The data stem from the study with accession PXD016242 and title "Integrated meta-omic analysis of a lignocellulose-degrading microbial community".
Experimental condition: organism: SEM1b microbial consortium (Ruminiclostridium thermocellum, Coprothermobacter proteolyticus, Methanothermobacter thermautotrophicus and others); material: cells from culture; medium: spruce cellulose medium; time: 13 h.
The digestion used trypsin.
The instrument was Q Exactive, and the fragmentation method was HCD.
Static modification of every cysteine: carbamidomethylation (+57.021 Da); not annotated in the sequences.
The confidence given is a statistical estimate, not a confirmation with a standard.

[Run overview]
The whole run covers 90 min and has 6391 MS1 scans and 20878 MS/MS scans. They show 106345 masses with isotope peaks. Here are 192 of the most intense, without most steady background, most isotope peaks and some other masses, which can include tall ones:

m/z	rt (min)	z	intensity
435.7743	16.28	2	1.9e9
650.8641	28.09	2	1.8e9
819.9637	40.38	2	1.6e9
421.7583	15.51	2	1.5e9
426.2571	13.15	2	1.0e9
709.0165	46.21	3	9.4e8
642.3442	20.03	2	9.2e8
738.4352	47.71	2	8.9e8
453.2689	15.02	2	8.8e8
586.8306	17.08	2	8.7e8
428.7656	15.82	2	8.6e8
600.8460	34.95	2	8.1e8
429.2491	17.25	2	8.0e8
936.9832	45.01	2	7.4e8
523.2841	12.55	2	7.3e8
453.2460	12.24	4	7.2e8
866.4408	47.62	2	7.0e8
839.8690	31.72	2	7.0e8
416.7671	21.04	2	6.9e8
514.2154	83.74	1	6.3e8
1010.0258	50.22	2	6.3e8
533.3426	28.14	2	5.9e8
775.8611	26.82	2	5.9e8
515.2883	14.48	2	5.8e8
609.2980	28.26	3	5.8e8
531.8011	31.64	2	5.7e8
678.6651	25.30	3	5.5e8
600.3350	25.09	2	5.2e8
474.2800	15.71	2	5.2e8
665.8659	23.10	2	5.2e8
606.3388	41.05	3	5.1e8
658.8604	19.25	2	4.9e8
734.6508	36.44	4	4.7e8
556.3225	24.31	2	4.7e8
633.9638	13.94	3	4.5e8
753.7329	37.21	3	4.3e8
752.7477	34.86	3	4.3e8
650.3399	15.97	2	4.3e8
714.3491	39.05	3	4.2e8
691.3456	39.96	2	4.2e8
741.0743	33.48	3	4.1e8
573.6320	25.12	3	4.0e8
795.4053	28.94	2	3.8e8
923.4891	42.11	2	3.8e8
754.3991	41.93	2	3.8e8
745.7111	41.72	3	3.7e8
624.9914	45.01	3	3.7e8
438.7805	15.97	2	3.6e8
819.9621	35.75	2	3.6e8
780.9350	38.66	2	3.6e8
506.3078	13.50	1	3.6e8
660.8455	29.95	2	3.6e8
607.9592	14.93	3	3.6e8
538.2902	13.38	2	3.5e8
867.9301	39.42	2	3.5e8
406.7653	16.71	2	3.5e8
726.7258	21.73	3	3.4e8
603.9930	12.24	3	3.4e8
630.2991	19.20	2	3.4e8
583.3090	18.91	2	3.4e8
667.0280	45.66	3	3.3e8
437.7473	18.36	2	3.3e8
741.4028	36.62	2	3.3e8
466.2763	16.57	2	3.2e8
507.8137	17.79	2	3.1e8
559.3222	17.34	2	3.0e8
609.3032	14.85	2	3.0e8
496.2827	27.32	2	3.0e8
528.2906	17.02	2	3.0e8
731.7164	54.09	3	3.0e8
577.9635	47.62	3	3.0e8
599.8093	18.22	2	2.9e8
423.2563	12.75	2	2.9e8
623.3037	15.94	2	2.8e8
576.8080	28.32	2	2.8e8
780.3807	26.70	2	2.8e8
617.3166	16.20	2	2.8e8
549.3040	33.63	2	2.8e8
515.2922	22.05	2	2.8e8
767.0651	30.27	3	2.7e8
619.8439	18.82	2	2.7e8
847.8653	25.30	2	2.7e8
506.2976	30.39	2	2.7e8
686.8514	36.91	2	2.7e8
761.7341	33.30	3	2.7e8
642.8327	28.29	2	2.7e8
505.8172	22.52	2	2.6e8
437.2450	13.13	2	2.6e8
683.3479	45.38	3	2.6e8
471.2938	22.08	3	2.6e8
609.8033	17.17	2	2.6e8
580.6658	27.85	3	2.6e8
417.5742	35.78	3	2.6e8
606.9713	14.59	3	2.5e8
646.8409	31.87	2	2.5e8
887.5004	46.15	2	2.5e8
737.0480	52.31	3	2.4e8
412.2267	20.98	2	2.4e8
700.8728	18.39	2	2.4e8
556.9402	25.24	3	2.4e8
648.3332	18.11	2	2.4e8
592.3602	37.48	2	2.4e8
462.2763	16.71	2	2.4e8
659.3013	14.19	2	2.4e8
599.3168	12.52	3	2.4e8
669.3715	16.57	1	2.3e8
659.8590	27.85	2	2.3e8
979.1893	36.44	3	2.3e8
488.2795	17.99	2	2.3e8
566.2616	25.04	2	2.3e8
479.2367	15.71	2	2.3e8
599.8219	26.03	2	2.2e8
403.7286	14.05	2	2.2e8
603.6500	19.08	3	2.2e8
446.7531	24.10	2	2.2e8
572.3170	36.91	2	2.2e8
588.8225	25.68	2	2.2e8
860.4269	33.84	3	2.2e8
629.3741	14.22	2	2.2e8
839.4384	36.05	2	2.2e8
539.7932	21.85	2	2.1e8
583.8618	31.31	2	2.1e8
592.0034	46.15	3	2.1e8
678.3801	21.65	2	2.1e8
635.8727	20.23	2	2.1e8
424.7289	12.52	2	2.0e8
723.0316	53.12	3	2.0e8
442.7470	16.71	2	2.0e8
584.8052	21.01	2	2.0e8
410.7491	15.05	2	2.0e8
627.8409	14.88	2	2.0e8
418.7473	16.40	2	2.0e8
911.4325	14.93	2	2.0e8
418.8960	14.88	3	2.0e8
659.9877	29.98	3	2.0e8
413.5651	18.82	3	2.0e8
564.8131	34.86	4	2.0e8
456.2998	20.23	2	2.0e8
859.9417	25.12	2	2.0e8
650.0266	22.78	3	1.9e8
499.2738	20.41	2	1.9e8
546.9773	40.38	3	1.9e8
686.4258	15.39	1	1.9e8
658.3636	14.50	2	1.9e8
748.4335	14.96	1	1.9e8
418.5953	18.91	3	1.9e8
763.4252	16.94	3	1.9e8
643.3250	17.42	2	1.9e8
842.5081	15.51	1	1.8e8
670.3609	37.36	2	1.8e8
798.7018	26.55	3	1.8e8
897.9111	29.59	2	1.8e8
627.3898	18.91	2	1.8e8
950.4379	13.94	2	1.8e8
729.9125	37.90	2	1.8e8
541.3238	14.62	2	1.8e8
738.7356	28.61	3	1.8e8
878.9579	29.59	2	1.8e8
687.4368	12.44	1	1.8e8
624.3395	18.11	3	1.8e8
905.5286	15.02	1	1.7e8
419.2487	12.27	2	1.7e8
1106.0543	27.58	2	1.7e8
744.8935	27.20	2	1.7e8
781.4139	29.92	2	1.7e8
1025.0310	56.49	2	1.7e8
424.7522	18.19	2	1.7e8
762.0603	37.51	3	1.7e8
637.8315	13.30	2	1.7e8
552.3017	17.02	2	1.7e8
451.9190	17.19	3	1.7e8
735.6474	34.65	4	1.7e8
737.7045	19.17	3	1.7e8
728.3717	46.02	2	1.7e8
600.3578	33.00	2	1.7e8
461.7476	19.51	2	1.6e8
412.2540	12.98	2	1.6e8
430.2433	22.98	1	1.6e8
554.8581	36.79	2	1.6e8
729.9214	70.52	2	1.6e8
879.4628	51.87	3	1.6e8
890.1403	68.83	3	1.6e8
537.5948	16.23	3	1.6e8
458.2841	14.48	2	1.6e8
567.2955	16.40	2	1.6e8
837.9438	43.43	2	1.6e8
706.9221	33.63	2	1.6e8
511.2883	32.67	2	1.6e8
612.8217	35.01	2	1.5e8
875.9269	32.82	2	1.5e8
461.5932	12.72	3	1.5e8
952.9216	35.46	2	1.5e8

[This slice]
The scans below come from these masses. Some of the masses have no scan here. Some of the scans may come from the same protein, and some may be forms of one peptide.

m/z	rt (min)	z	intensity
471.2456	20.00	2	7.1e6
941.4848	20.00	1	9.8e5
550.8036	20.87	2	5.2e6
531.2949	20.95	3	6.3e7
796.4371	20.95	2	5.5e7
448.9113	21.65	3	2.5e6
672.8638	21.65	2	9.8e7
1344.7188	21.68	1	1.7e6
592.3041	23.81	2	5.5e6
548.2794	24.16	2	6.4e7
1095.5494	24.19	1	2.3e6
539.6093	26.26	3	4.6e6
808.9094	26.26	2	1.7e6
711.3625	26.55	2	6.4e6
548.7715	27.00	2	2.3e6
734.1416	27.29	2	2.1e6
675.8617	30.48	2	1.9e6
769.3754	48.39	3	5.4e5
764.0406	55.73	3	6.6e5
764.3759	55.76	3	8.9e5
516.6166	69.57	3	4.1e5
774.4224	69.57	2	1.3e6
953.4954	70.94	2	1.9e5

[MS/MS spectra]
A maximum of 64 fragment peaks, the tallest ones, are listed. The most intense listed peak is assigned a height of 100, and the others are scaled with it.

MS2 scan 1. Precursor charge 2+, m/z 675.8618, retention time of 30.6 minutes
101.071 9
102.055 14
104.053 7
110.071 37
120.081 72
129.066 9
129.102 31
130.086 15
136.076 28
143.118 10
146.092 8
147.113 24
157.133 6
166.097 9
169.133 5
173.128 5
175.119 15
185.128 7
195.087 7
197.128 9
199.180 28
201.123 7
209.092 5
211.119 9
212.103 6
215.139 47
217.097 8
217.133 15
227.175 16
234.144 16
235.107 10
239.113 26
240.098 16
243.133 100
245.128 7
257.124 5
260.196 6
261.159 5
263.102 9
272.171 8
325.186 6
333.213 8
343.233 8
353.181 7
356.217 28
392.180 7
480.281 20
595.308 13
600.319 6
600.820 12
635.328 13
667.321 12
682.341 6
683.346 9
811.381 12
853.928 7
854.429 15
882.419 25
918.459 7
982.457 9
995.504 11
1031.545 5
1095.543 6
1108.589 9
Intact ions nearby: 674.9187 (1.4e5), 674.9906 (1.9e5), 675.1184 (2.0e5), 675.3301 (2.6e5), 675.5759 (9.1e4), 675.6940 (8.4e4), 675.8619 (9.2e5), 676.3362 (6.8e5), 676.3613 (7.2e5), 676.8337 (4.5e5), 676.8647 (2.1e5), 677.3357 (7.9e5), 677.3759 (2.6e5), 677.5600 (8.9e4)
Ions assigned: 147.113 y1, 234.144 y2, 333.213 y3, 480.281 y4, 595.308 y5, 811.381 y7, 882.419 y8, 995.504 y9, 1108.589 y10, 243.133 b2, 356.217 b3, 129.102 y1-H2O, 130.086 y1-NH3, 215.139 a2, 157.133 int. IA-CO, 185.128 int. IA, 199.180 int. LI-CO, 227.175 int. LI, 235.107 int. N(+0.98)F-CO, 263.102 int. N(+0.98)F, 102.055 imm(E), 120.081 imm(F)
Candidate sequences: {"IELIASEN(+0.98)FVSK": "99%"}
From: Serine hydroxymethyltransferase (glyA, A3DEB1, Acetivibrio thermocellus)

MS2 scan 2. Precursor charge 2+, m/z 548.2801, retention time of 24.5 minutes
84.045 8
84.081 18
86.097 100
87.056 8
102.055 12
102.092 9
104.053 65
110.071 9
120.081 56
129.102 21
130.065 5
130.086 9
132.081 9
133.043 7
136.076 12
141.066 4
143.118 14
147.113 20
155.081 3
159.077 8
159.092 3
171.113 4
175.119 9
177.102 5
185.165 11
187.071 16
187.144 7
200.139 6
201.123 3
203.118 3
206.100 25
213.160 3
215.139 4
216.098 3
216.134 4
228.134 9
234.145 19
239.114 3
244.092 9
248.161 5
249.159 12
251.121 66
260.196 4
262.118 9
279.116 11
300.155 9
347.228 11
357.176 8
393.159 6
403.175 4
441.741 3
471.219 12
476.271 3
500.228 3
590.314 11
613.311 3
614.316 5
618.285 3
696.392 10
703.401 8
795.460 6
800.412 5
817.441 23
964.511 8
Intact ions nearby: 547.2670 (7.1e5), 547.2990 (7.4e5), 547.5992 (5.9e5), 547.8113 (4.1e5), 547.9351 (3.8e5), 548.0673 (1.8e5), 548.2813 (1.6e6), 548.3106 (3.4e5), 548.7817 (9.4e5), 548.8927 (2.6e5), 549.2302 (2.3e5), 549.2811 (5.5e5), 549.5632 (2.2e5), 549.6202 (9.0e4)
Ions assigned: 147.113 y1, 234.145 y2, 347.228 y3, 476.271 y4, 590.314 y5, 703.401 y6, 817.441 y7, 964.511 y8, 279.116 b2, 393.159 b3, 129.102 y1-H2O, 130.086 y1-NH3, 216.134 y2-H2O, 800.412 y7-NH3, 251.121 a2, 200.139 int. NL-CO, 201.123 int. IS, 216.098 int. NE-CO, 228.134 int. NL, 244.092 int. NE, 262.118 int. FN, 357.176 int. LNE, 471.219 int. NLNE, 84.045 imm(E-H2O), 84.081 imm(K-NH3), 86.097 imm(L/I), 87.056 imm(N), 102.055 imm(E), 104.053 imm(M), 120.081 imm(F)
Candidate sequences: {"MFNLNEISK": "99%"}
From: Serine hydroxymethyltransferase (glyA, A3DEB1, Acetivibrio thermocellus)

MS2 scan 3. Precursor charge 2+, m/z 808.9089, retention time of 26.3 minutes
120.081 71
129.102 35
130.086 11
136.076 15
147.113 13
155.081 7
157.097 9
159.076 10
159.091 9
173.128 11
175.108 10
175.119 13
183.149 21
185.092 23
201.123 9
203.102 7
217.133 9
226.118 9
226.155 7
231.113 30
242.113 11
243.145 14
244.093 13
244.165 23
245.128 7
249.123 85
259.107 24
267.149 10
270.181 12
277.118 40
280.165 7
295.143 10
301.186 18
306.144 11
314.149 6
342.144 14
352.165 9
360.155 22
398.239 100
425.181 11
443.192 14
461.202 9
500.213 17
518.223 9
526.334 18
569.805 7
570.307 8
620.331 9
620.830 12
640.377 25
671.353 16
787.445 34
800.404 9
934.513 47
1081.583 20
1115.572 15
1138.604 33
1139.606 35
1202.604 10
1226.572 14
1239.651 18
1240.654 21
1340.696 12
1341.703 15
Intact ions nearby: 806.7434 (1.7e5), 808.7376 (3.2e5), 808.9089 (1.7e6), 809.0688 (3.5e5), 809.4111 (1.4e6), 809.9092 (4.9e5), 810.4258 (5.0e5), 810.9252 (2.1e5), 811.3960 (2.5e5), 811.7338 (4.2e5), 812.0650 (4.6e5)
Ions assigned: 147.113 y1, 244.165 y2, 301.186 y3, 398.239 y4, 526.334 y5, 640.377 y6, 787.445 y7, 934.513 y8, 1081.583 y9, 1138.604 y10, 569.805 y10 2+, 1239.651 y11, 620.331 y11 2+, 1340.696 y12, 277.118 b2, 129.102 y1-H2O, 130.086 y1-NH3, 226.155 y2-H2O, 259.107 b2-H2O, 360.155 b3-H2O, 461.202 b4-H2O, 518.223 b5-H2O, 249.123 a2, 155.081 int. PG, 159.076 int. TG, 175.108 int. TT-CO, 185.092 int. TT-H2O, 203.102 int. TT, 243.145 int. NK, 267.149 int. FF-CO, 295.143 int. FF, 306.144 int. TGF, 352.165 int. GFF, 120.081 imm(F), 570.307 y10 2+ isotope, 620.830 y11 2+ isotope, 1139.606 y10 isotope, 1240.654 y11 isotope, 1341.703 y12 isotope
Candidate sequences: {"EFTTGFFFNKPGPK": "99%"}
From: Peptidase U32 (Cthe_1010, A3DE63, Acetivibrio thermocellus)

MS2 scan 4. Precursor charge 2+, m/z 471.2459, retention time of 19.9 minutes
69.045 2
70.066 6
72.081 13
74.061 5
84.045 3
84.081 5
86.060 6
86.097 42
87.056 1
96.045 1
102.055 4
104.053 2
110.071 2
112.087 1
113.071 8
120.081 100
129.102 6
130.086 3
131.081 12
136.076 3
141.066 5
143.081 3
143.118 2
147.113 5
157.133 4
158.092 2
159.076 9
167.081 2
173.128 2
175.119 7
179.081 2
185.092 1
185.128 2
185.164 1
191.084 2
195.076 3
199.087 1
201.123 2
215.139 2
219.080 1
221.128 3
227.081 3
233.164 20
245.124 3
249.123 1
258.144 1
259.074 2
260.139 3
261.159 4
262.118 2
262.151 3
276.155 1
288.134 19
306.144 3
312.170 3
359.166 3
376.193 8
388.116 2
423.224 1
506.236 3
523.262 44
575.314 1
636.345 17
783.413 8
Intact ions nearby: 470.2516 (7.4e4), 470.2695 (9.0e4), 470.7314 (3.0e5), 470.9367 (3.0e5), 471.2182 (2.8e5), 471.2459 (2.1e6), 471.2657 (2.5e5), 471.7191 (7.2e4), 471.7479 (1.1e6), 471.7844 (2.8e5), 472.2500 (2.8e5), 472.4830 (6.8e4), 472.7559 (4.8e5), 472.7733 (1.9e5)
Ions assigned: 175.119 y1, 262.151 y2, 376.193 y3, 523.262 y4, 636.345 y5, 783.413 y6, 159.076 b2, 306.144 b3, 158.092 y1-NH3, 245.124 y2-NH3, 359.166 y3-NH3, 506.236 y4-NH3, 141.066 b2-H2O, 288.134 b3-H2O, 131.081 a2, 221.128 int. TF-CO, 233.164 int. FI-CO, 249.123 int. TF, 261.159 int. FI, 262.118 int. FN, 74.061 imm(T), 86.097 imm(L/I), 87.056 imm(N), 112.087 imm(R-NH3), 120.081 imm(F)
Candidate sequences: {"GTFIFNSR": "99%"}
From: Peptidase U32 (Cthe_1010, A3DE63, Acetivibrio thermocellus)

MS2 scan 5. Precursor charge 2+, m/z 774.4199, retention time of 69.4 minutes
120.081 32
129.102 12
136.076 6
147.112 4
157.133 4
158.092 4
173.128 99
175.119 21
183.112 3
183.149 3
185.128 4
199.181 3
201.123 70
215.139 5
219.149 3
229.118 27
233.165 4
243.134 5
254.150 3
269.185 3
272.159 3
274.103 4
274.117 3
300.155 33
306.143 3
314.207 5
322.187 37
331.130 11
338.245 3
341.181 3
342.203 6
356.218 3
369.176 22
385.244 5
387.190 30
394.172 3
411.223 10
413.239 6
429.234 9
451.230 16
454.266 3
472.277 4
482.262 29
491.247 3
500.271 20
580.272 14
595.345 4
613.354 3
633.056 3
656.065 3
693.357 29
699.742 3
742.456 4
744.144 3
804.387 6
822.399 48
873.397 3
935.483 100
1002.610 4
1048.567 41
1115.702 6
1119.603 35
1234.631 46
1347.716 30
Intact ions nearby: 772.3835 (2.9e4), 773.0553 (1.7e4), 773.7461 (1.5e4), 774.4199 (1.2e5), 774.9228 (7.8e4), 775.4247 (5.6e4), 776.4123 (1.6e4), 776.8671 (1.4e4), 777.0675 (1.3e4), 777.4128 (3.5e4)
Ions assigned: 175.119 y1, 322.187 y2, 451.230 y3, 580.272 y4, 693.357 y5, 822.399 y6, 935.483 y7, 1048.567 y8, 1119.603 y9, 1234.631 y10, 1347.716 y11, 201.123 b2, 314.207 b3, 429.234 b4, 500.271 b5, 613.354 b6, 158.092 y1-NH3, 804.387 y6-H2O, 183.112 b2-H2O, 411.223 b4-H2O, 482.262 b5-H2O, 595.345 b6-H2O, 173.128 a2, 472.277 a5, 157.133 int. AI-CO, 185.128 int. AI, 215.139 int. LE-CO, 229.118 int. ID, 243.134 int. LE, 300.155 int. IDA, 342.203 int. IID, 356.218 int. ILE, 413.239 int. IIDA, 120.081 imm(F)
Candidate sequences: {"SIIDAILELEEFR": "99%"}
From: UDP-N-acetylglucosamine 2-epimerase (Non-hydrolyzing) (wecB, A0A7J4MWT5, Methanothermobacter thermautotrophicus)

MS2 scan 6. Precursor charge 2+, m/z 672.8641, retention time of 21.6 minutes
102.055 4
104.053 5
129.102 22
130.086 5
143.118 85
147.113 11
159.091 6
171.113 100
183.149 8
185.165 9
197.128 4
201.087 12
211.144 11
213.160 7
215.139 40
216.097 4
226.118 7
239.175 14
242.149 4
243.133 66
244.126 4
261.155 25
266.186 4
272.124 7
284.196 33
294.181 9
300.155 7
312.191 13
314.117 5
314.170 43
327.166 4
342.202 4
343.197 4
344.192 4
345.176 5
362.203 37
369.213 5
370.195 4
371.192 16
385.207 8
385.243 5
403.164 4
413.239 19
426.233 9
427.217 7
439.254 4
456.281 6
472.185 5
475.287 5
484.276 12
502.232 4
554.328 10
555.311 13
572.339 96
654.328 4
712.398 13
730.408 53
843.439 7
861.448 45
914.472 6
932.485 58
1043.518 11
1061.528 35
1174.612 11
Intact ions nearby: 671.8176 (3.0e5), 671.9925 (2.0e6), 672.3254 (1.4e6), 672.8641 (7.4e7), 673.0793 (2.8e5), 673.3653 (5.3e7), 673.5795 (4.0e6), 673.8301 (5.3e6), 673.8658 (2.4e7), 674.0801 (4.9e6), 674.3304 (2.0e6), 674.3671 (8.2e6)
Ions assigned: 147.113 y1, 261.155 y2, 362.203 y3, 475.287 y4, 572.339 y5, 730.408 y7, 861.448 y8, 932.485 y9, 1061.528 y10, 1174.612 y11, 171.113 b2, 284.196 b3, 413.239 b4, 484.276 b5, 129.102 y1-H2O, 130.086 y1-NH3, 244.126 y2-NH3, 344.192 y3-H2O, 345.176 y3-NH3, 554.328 y5-H2O, 555.311 y5-NH3, 712.398 y7-H2O, 843.439 y8-H2O, 914.472 y9-H2O, 1043.518 y10-H2O, 266.186 b3-H2O, 654.328 b7-H2O, 143.118 a2, 385.243 a4, 456.281 a5, 183.149 int. PL-CO, 185.165 int. VI-CO, 197.128 int. LT-H2O, 201.087 int. EA, 211.144 int. PL, 213.160 int. VI, 215.139 int. LT, 216.097 int. TN, 243.133 int. IE, 294.181 int. TPL-H2O, 312.191 int. TPL, 314.170 int. IEA, 342.202 int. VIE, 369.213 int. GTPL, 426.233 int. PLTN, 102.055 imm(E), 104.053 imm(M)
Candidate sequences: {"AVIEAMGTPLTNK": "99%"}
From: Serine hydroxymethyltransferase (glyA, A3DEB1, Acetivibrio thermocellus)

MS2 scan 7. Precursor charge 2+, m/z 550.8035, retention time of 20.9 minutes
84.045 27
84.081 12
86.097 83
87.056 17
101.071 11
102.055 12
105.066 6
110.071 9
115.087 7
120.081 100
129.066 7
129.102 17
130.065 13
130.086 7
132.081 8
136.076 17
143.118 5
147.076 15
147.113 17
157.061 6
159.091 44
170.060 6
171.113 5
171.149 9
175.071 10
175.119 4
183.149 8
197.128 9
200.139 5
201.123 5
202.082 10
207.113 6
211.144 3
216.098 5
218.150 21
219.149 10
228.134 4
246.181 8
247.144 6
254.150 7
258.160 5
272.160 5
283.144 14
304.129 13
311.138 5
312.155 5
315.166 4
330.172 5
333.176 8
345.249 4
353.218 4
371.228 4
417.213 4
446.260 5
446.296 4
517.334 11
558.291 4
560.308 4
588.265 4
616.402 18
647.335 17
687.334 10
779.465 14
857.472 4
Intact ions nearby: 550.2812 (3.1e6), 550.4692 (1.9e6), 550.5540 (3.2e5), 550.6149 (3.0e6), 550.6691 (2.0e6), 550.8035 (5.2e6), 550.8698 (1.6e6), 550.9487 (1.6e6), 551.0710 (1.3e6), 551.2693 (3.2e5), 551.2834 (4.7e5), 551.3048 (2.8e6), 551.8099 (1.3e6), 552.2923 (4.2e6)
Ions assigned: 147.113 y1, 246.181 y2, 345.249 y3, 446.296 y4, 517.334 y5, 616.402 y6, 779.465 y7, 175.071 b2, 129.102 y1-H2O, 130.086 y1-NH3, 157.061 b2-H2O, 304.129 b3-H2O, 147.076 a2, 254.150 int. VAT-H2O, 272.160 int. VAT, 371.228 int. VATV, 84.081 imm(K-NH3), 120.081 imm(F), 136.076 imm(Y)
Candidate sequences: {"SSFYVATVVK": "99%"}
From: Peptidase U32 (Cthe_1010, A3DE63, Acetivibrio thermocellus)

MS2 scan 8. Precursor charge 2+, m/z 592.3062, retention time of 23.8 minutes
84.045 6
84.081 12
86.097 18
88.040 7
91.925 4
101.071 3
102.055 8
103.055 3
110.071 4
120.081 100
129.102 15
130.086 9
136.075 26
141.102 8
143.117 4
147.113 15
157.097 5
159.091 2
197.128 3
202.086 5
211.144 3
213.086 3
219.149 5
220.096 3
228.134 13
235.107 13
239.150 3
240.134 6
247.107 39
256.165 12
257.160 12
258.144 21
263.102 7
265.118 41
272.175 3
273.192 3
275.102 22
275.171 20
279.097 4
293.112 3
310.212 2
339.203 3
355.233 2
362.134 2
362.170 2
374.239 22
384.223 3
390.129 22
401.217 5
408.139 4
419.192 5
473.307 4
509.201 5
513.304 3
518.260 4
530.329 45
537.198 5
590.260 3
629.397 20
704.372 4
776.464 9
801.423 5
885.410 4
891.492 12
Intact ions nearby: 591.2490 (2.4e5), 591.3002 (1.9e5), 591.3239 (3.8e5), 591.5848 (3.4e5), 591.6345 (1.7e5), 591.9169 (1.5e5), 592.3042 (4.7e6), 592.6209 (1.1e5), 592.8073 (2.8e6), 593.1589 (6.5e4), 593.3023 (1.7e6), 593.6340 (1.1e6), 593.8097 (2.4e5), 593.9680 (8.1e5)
Ions assigned: 147.113 y1, 275.171 y2, 374.239 y3, 473.307 y4, 530.329 y5, 629.397 y6, 776.464 y7, 891.492 y8, 293.112 b2, 408.139 b3, 129.102 y1-H2O, 130.086 y1-NH3, 257.160 y2-H2O, 258.144 y2-NH3, 513.304 y5-NH3, 275.102 b2-H2O, 390.129 b3-H2O, 537.198 b4-H2O, 102.055 a1, 265.118 a2, 157.097 int. VG, 228.134 int. VQ, 235.107 int. DF-CO, 256.165 int. VGV, 263.102 int. DF, 279.097 int. YD, 355.233 int. VGVV, 362.170 int. DFV, 384.223 int. GVVQ, 419.192 int. DFVG, 84.045 imm(E-H2O), 84.081 imm(K-NH3), 88.040 imm(D), 101.071 imm(Q), 120.081 imm(F), 136.075 imm(Y)
Candidate sequences: {"EYDFVGVVQK": "99%"}
From: Peptidase U32 (Cthe_1010, A3DE63, Acetivibrio thermocellus)

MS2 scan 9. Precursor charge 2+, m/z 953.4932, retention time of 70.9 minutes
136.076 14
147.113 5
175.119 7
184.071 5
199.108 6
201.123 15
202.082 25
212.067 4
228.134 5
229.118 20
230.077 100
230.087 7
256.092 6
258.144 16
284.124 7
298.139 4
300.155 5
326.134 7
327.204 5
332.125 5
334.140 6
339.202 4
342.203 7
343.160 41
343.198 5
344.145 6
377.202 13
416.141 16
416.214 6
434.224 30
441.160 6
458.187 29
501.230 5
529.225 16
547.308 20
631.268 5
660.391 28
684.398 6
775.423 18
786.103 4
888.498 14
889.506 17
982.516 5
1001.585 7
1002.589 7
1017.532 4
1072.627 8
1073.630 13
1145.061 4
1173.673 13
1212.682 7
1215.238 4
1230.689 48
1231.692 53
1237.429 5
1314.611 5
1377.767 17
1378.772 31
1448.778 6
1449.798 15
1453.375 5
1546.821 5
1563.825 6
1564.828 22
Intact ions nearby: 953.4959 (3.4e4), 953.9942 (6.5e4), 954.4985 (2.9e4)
Ions assigned: 147.113 y1, 377.202 y3, 434.224 y4, 547.308 y5, 660.391 y6, 775.423 y7, 888.498 y8, 1001.585 y9, 1072.627 y10, 1173.673 y11, 1230.689 y12, 1377.767 y13, 1563.825 y15, 230.077 b2, 343.160 b3, 458.187 b4, 529.225 b5, 258.144 y2-H2O, 416.214 y4-H2O, 1212.682 y12-H2O, 212.067 b2-H2O, 326.134 b3-NH3, 441.160 b4-NH3, 202.082 a2, 501.230 a5, 201.123 int. DI-CO, 229.118 int. DI, 300.155 int. IDA, 334.140 int. DAF, 342.203 int. LLD, 343.198 int. GTAL, 344.145 int. DID, 1002.589 y9 isotope, 1231.692 y12 isotope
Candidate sequences: {"NDIDAFGTALLDLLGTEK": "99%"}
From: AMP-dependent synthetase and ligase (Cthe_1232, A3DET5, Acetivibrio thermocellus)

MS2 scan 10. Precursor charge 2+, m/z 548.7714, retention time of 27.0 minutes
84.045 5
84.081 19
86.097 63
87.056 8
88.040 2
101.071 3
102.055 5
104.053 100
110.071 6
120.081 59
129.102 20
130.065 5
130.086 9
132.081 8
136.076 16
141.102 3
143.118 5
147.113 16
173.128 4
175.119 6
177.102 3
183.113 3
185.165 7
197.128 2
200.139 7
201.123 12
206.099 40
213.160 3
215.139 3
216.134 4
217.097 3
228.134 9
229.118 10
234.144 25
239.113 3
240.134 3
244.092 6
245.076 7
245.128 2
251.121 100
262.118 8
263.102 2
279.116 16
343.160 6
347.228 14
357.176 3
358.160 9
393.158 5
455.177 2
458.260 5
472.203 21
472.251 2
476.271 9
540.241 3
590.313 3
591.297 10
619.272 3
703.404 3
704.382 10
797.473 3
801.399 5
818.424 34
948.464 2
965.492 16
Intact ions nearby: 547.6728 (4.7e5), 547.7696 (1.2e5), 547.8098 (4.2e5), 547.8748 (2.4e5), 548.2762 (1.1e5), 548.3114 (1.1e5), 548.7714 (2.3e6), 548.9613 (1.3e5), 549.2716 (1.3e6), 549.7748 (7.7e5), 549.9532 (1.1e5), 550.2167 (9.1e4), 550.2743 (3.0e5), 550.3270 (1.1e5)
Compared with scan 2, this peptide measures about 0.98 Da heavier. Recurring here: scan 2's b2, b3, y1, y2, y3 and y4. Moved by the same mass: that scan's y5 to 591.297, y6 to 704.382, y7 to 818.424, y8 to 965.492.
Ions assigned: 147.113 y1, 234.144 y2, 347.228 y3, 476.271 y4, 591.297 y5, 704.382 y6, 818.424 y7, 965.492 y8, 279.116 b2, 393.158 b3, 129.102 y1-H2O, 130.086 y1-NH3, 216.134 y2-H2O, 458.260 y4-H2O, 801.399 y7-NH3, 948.464 y8-NH3, 251.121 a2, 173.128 int. IS-CO, 183.113 int. IS-H2O, 200.139 int. NL-CO, 201.123 int. IS, 228.134 int. NL, 229.118 int. LN(+0.98), 245.076 int. N(+0.98)E, 262.118 int. FN, 343.160 int. NLN(+0.98), 358.160 int. LN(+0.98)E, 472.203 int. NLN(+0.98)E, 84.045 imm(E-H2O), 84.081 imm(K-NH3), 86.097 imm(L/I), 87.056 imm(N), 102.055 imm(E), 104.053 imm(M), 120.081 imm(F)
Candidate sequences: {"MFNLN(+0.98)EISK": "99%"}
From: Serine hydroxymethyltransferase (glyA, A3DEB1, Acetivibrio thermocellus)

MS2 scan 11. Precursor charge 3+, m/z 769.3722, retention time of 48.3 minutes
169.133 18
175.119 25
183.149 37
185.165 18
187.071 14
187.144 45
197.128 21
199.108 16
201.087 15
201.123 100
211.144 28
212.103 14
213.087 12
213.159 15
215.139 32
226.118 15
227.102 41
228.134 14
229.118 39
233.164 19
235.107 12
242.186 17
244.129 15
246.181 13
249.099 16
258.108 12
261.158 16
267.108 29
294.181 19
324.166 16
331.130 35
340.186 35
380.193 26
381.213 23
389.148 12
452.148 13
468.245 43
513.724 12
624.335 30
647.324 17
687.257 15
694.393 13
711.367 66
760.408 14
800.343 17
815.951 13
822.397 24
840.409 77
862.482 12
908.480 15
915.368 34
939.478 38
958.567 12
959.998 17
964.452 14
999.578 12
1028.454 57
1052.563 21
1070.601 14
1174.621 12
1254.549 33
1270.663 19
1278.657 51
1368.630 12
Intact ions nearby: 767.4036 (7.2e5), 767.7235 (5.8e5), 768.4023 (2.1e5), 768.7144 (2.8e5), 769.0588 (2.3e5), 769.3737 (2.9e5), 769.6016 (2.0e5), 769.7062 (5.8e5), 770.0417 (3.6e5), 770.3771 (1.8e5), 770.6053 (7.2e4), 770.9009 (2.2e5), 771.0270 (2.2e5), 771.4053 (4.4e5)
Ions assigned: 294.181 y2, 381.213 y3, 468.245 y4, 624.335 y6, 711.367 y7, 840.409 y8, 939.478 y9, 1052.563 y10, 1278.657 y12, 229.118 b2, 389.148 b3, 915.368 b7, 1028.454 b8, 1254.549 b10, 822.397 y8-H2O, 964.452 b8-CH4SO, 201.123 a2, 183.149 int. IP-CO, 185.165 int. LV-CO, 199.108 int. PE-CO, 211.144 int. IP, 213.159 int. LV, 226.118 int. SGV-H2O, 227.102 int. PE, 235.107 int. SF, 244.129 int. SGV, 249.099 int. EH-H2O, 267.108 int. EH, 340.186 int. IPE, 380.193 int. IEH
Candidate sequences: {"DLCM(+15.99)IEHIPELVESGVSSFK": "99%"}
From: Peptidase U32 (Cthe_1010, A3DE63, Acetivibrio thermocellus)

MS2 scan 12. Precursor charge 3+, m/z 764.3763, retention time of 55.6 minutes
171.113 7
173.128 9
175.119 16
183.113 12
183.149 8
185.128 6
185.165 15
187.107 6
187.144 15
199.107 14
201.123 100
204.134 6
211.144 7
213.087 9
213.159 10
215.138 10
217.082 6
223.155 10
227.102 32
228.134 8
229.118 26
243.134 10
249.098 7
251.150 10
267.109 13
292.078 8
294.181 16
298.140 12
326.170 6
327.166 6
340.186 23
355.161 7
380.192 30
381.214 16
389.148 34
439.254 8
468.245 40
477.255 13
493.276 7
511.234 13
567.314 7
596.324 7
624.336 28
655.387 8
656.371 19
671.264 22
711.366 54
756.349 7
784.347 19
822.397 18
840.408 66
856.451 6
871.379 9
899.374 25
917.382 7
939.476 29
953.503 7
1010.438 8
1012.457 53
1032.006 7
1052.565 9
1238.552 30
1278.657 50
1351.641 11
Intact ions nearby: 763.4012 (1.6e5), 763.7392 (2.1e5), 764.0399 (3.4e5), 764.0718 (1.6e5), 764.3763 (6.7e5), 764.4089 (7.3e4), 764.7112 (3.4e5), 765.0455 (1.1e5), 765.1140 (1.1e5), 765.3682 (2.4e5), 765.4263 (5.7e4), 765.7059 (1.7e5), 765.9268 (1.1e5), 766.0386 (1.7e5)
Ions assigned: 294.181 y2, 381.214 y3, 468.245 y4, 567.314 y5, 624.336 y6, 711.366 y7, 840.408 y8, 939.476 y9, 1052.565 y10, 1278.657 y12, 229.118 b2, 389.148 b3, 899.374 b7, 1012.457 b8, 1238.552 b10, 1351.641 b11, 822.397 y8-H2O, 201.123 a2, 871.379 a7, 183.149 int. IP-CO, 185.165 int. LV-CO, 187.107 int. VS, 199.107 int. PE-CO, 211.144 int. IP, 213.159 int. LV, 215.138 int. IE-CO, 217.082 int. ES, 223.155 int. HI-CO, 227.102 int. PE, 243.134 int. IE, 249.098 int. EH-H2O, 251.150 int. HI, 267.109 int. EH, 292.078 int. CM, 340.186 int. IPE, 380.192 int. IEH, 439.254 int. PELV, 493.276 int. IEHI, 511.234 int. MIEH
Candidate sequences: {"DLCMIEHIPELVESGVSSFK isolated at M+1": "99%"}
From: Peptidase U32 (Cthe_1010, A3DE63, Acetivibrio thermocellus)

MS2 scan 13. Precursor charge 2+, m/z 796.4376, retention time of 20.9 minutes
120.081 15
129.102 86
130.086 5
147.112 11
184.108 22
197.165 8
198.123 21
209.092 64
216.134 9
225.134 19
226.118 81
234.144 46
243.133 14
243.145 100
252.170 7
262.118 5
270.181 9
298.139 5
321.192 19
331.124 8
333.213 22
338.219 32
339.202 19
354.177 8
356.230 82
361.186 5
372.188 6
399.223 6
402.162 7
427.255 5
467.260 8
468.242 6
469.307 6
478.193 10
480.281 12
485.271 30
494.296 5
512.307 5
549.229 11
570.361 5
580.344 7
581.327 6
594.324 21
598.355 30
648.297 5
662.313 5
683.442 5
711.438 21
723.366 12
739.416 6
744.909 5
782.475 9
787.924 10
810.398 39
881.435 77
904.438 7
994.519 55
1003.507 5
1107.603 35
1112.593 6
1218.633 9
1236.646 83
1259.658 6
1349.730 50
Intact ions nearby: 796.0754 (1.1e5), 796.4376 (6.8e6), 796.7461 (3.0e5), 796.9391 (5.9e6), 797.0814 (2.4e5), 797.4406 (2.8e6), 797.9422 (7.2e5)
Relative to scan 1, the neutral mass is about 241.15 Da heavier. Recurring here: that scan's y1, y2, y3 and y4. Moved by the same mass: scan 1's y9 to 1236.646 (y11 here), y10 to 1349.730 (y12 here).
Ions assigned: 147.112 y1, 234.144 y2, 333.213 y3, 480.281 y4, 594.324 y5, 723.366 y6, 810.398 y7, 881.435 y8, 994.519 y9, 1107.603 y10, 1236.646 y11, 1349.730 y12, 739.416 y13 2+, 243.145 b2, 356.230 b3, 485.271 b4, 598.355 b5, 711.438 b6, 782.475 b7, 1112.593 b10, 1259.658 b11, 129.102 y1-H2O, 130.086 y1-NH3, 216.134 y2-H2O, 1218.633 y11-H2O, 225.134 b2-H2O, 226.118 b2-NH3, 338.219 b3-H2O, 339.202 b3-NH3, 467.260 b4-H2O, 468.242 b4-NH3, 580.344 b5-H2O, 581.327 b5-NH3, 570.361 a5, 683.442 a6, 787.924 parent-NH3 2+, 243.133 int. IE, 262.118 int. NF, 331.124 int. SEN, 361.186 int. NFV, 402.162 int. ASEN, 427.255 int. ELIA, 478.193 int. SENF, 120.081 imm(F)
Candidate sequences: {"NKIELIASENFVSK": "99%"}
From: Serine hydroxymethyltransferase (glyA, A3DEB1, Acetivibrio thermocellus)

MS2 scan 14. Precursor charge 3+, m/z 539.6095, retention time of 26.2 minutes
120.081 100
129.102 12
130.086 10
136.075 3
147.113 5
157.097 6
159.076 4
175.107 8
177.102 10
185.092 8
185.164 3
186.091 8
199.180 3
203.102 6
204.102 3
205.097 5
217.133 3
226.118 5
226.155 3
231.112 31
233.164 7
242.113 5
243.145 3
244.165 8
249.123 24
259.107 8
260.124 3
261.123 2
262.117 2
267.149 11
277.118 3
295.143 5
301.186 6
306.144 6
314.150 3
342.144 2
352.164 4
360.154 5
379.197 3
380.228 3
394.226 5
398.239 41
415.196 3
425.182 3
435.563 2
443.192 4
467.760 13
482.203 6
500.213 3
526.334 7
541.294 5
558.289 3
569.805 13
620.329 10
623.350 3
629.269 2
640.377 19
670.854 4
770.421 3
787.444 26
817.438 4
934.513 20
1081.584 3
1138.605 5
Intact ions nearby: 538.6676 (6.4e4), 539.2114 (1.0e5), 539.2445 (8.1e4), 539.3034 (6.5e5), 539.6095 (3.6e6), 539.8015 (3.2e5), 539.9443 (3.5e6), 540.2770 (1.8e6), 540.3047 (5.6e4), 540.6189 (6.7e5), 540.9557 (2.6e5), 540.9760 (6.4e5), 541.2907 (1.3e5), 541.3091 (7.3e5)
Same neutral mass as scan 3, in a different charge state and at about the same time. Shared peaks include scan 3's y5, y6, y7, y8, y9, y10, y10 2+ and y11 2+.
Ions assigned: 147.113 y1, 244.165 y2, 301.186 y3, 398.239 y4, 526.334 y5, 640.377 y6, 787.444 y7, 394.226 y7 2+, 934.513 y8, 467.760 y8 2+, 1081.584 y9, 541.294 y9 2+, 1138.605 y10, 569.805 y10 2+, 620.329 y11 2+, 670.854 y12 2+, 277.118 b2, 129.102 y1-H2O, 130.086 y1-NH3, 226.155 y2-H2O, 380.228 y4-H2O, 623.350 y6-NH3, 770.421 y7-NH3, 259.107 b2-H2O, 360.154 b3-H2O, 249.123 a2, 159.076 int. TG, 175.107 int. TT-CO, 177.102 int. GF-CO, 185.092 int. TT-H2O, 203.102 int. TT, 205.097 int. GF, 242.113 int. TTG-H2O, 243.145 int. NK, 260.124 int. TTG, 262.117 int. FN, 267.149 int. FF-CO, 295.143 int. FF, 306.144 int. TGF, 352.164 int. GFF, 120.081 imm(F)
Candidate sequences: {"EFTTGFFFNKPGPK": "99%"}
From: Peptidase U32 (Cthe_1010, A3DE63, Acetivibrio thermocellus)

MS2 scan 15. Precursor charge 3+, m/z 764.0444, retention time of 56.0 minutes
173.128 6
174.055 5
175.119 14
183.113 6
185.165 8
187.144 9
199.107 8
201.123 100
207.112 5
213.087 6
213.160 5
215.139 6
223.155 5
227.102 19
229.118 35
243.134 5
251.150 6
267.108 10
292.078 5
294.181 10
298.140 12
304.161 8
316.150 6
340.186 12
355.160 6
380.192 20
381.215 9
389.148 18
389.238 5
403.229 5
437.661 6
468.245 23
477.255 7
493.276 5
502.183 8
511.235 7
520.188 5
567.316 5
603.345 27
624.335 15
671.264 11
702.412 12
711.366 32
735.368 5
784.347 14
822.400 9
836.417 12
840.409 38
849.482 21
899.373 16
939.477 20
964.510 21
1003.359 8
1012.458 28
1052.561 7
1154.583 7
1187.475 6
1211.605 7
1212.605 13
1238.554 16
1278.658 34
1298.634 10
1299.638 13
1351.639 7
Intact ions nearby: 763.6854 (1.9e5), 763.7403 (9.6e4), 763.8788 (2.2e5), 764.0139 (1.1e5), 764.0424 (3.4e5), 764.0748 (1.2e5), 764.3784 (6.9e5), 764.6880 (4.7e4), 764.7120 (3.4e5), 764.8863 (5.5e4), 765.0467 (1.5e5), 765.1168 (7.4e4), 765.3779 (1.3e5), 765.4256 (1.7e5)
Against scan 11, the neutral mass is about 15.98 Da lighter. Recurring here: that scan's y3, y4, y6, y7, y8, y9, y10 and y12. Moved by the same mass: scan 11's b7 to 899.373, b8 to 1012.458, b10 to 1238.554.
Ions assigned: 294.181 y2, 381.215 y3, 468.245 y4, 567.316 y5, 624.335 y6, 711.366 y7, 840.409 y8, 939.477 y9, 1052.561 y10, 1278.658 y12, 229.118 b2, 389.148 b3, 520.188 b4, 899.373 b7, 1012.458 b8, 1238.554 b10, 1351.639 b11, 304.161 y6-NH3 2+, 822.400 y8-H2O, 502.183 b4-H2O, 201.123 a2, 185.165 int. LV-CO, 199.107 int. PE-CO, 213.160 int. LV, 215.139 int. IE-CO, 223.155 int. HI-CO, 227.102 int. PE, 243.134 int. IE, 251.150 int. HI, 267.108 int. EH, 292.078 int. CM, 298.140 int. VES-H2O, 316.150 int. VES, 340.186 int. IPE, 380.192 int. IEH, 493.276 int. IEHI, 511.235 int. MIEH
Candidate sequences: {"DLCMIEHIPELVESGVSSFK": "99%"}
From: Peptidase U32 (Cthe_1010, A3DE63, Acetivibrio thermocellus)

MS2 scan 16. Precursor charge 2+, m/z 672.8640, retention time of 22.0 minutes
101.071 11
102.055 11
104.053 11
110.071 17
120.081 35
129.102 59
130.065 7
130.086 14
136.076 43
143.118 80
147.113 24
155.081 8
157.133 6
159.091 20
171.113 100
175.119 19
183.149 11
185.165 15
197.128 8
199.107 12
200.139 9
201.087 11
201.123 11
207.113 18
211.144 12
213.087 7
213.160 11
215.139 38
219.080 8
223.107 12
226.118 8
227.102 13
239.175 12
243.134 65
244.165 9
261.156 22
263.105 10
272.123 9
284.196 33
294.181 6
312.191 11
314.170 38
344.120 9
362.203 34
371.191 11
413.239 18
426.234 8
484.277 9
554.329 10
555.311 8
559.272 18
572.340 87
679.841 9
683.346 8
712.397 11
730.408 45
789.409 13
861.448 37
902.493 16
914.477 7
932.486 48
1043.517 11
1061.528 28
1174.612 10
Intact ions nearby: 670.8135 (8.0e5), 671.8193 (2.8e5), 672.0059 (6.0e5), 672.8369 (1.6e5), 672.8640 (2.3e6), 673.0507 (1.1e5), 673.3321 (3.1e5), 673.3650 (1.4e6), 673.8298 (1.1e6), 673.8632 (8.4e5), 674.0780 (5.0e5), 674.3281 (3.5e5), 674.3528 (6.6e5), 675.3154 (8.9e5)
Same precursor as scan 6 and at about the same time. Recurring here: that scan's y2, y3, y5, y7, y8, y9, y10 and y11.
Ions assigned: 147.113 y1, 261.156 y2, 362.203 y3, 572.340 y5, 730.408 y7, 861.448 y8, 932.486 y9, 1061.528 y10, 1174.612 y11, 171.113 b2, 284.196 b3, 413.239 b4, 484.277 b5, 129.102 y1-H2O, 130.086 y1-NH3, 554.329 y5-H2O, 555.311 y5-NH3, 712.397 y7-H2O, 914.477 y9-H2O, 1043.517 y10-H2O, 143.118 a2, 183.149 int. PL-CO, 185.165 int. VI-CO, 197.128 int. LT-H2O, 199.107 int. TP, 201.087 int. EA, 211.144 int. PL, 213.160 int. VI, 215.139 int. LT, 243.134 int. IE, 294.181 int. TPL-H2O, 312.191 int. TPL, 314.170 int. IEA, 426.234 int. PLTN, 102.055 imm(E), 104.053 imm(M)
Candidate sequences: {"AVIEAMGTPLTNK": "99%"}
From: Serine hydroxymethyltransferase (glyA, A3DEB1, Acetivibrio thermocellus)

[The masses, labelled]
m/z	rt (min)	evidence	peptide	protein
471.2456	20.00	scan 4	GTFIFNSR	Peptidase U32 (A3DE63)
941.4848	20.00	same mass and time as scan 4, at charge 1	GTFIFNSR	Peptidase U32 (A3DE63)
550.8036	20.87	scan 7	SSFYVATVVK	Peptidase U32 (A3DE63)
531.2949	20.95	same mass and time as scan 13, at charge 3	NKIELIASENFVSK	glyA
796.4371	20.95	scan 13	NKIELIASENFVSK	glyA
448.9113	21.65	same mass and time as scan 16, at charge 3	AVIEAMGTPLTNK	glyA
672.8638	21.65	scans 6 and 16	AVIEAMGTPLTNK	glyA
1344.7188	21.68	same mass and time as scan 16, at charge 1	AVIEAMGTPLTNK	glyA
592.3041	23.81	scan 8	EYDFVGVVQK	Peptidase U32 (A3DE63)
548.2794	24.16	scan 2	MFNLNEISK	glyA
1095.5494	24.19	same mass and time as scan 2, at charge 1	MFNLNEISK	glyA
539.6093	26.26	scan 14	EFTTGFFFNKPGPK	Peptidase U32 (A3DE63)
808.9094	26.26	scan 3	EFTTGFFFNKPGPK	Peptidase U32 (A3DE63)
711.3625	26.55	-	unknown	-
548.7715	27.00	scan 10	MFNLN(+0.98)EISK	glyA
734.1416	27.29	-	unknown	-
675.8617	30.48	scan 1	IELIASEN(+0.98)FVSK	glyA
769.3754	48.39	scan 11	DLCM(+15.99)IEHIPELVESGVSSFK	Peptidase U32 (A3DE63)
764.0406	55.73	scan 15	DLCMIEHIPELVESGVSSFK	Peptidase U32 (A3DE63)
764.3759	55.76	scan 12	DLCMIEHIPELVESGVSSFK isolated at M+1	Peptidase U32 (A3DE63)
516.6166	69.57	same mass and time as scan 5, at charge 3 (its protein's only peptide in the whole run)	SIIDAILELEEFR	wecB (rests on one peptide)
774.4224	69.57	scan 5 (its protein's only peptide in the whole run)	SIIDAILELEEFR	wecB (rests on one peptide)
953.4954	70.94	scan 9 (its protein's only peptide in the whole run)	NDIDAFGTALLDLLGTEK	AMP-dependent synthetase and ligase (A3DET5) (rests on one peptide)

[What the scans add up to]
- Scans 1, 2, 6, 10, 13 and 16: 4 peptides of Serine hydroxymethyltransferase (glyA, A3DEB1, Acetivibrio thermocellus). These scans cover residues 1-9 and 27-53 of its 412 residues.
- Scans 3, 4, 7, 8, 11, 12, 14 and 15: 5 peptides of Peptidase U32 (Cthe_1010, A3DE63, Acetivibrio thermocellus). These scans cover residues 222-249, 256-265, 298-311 and 323-332 of its 411 residues.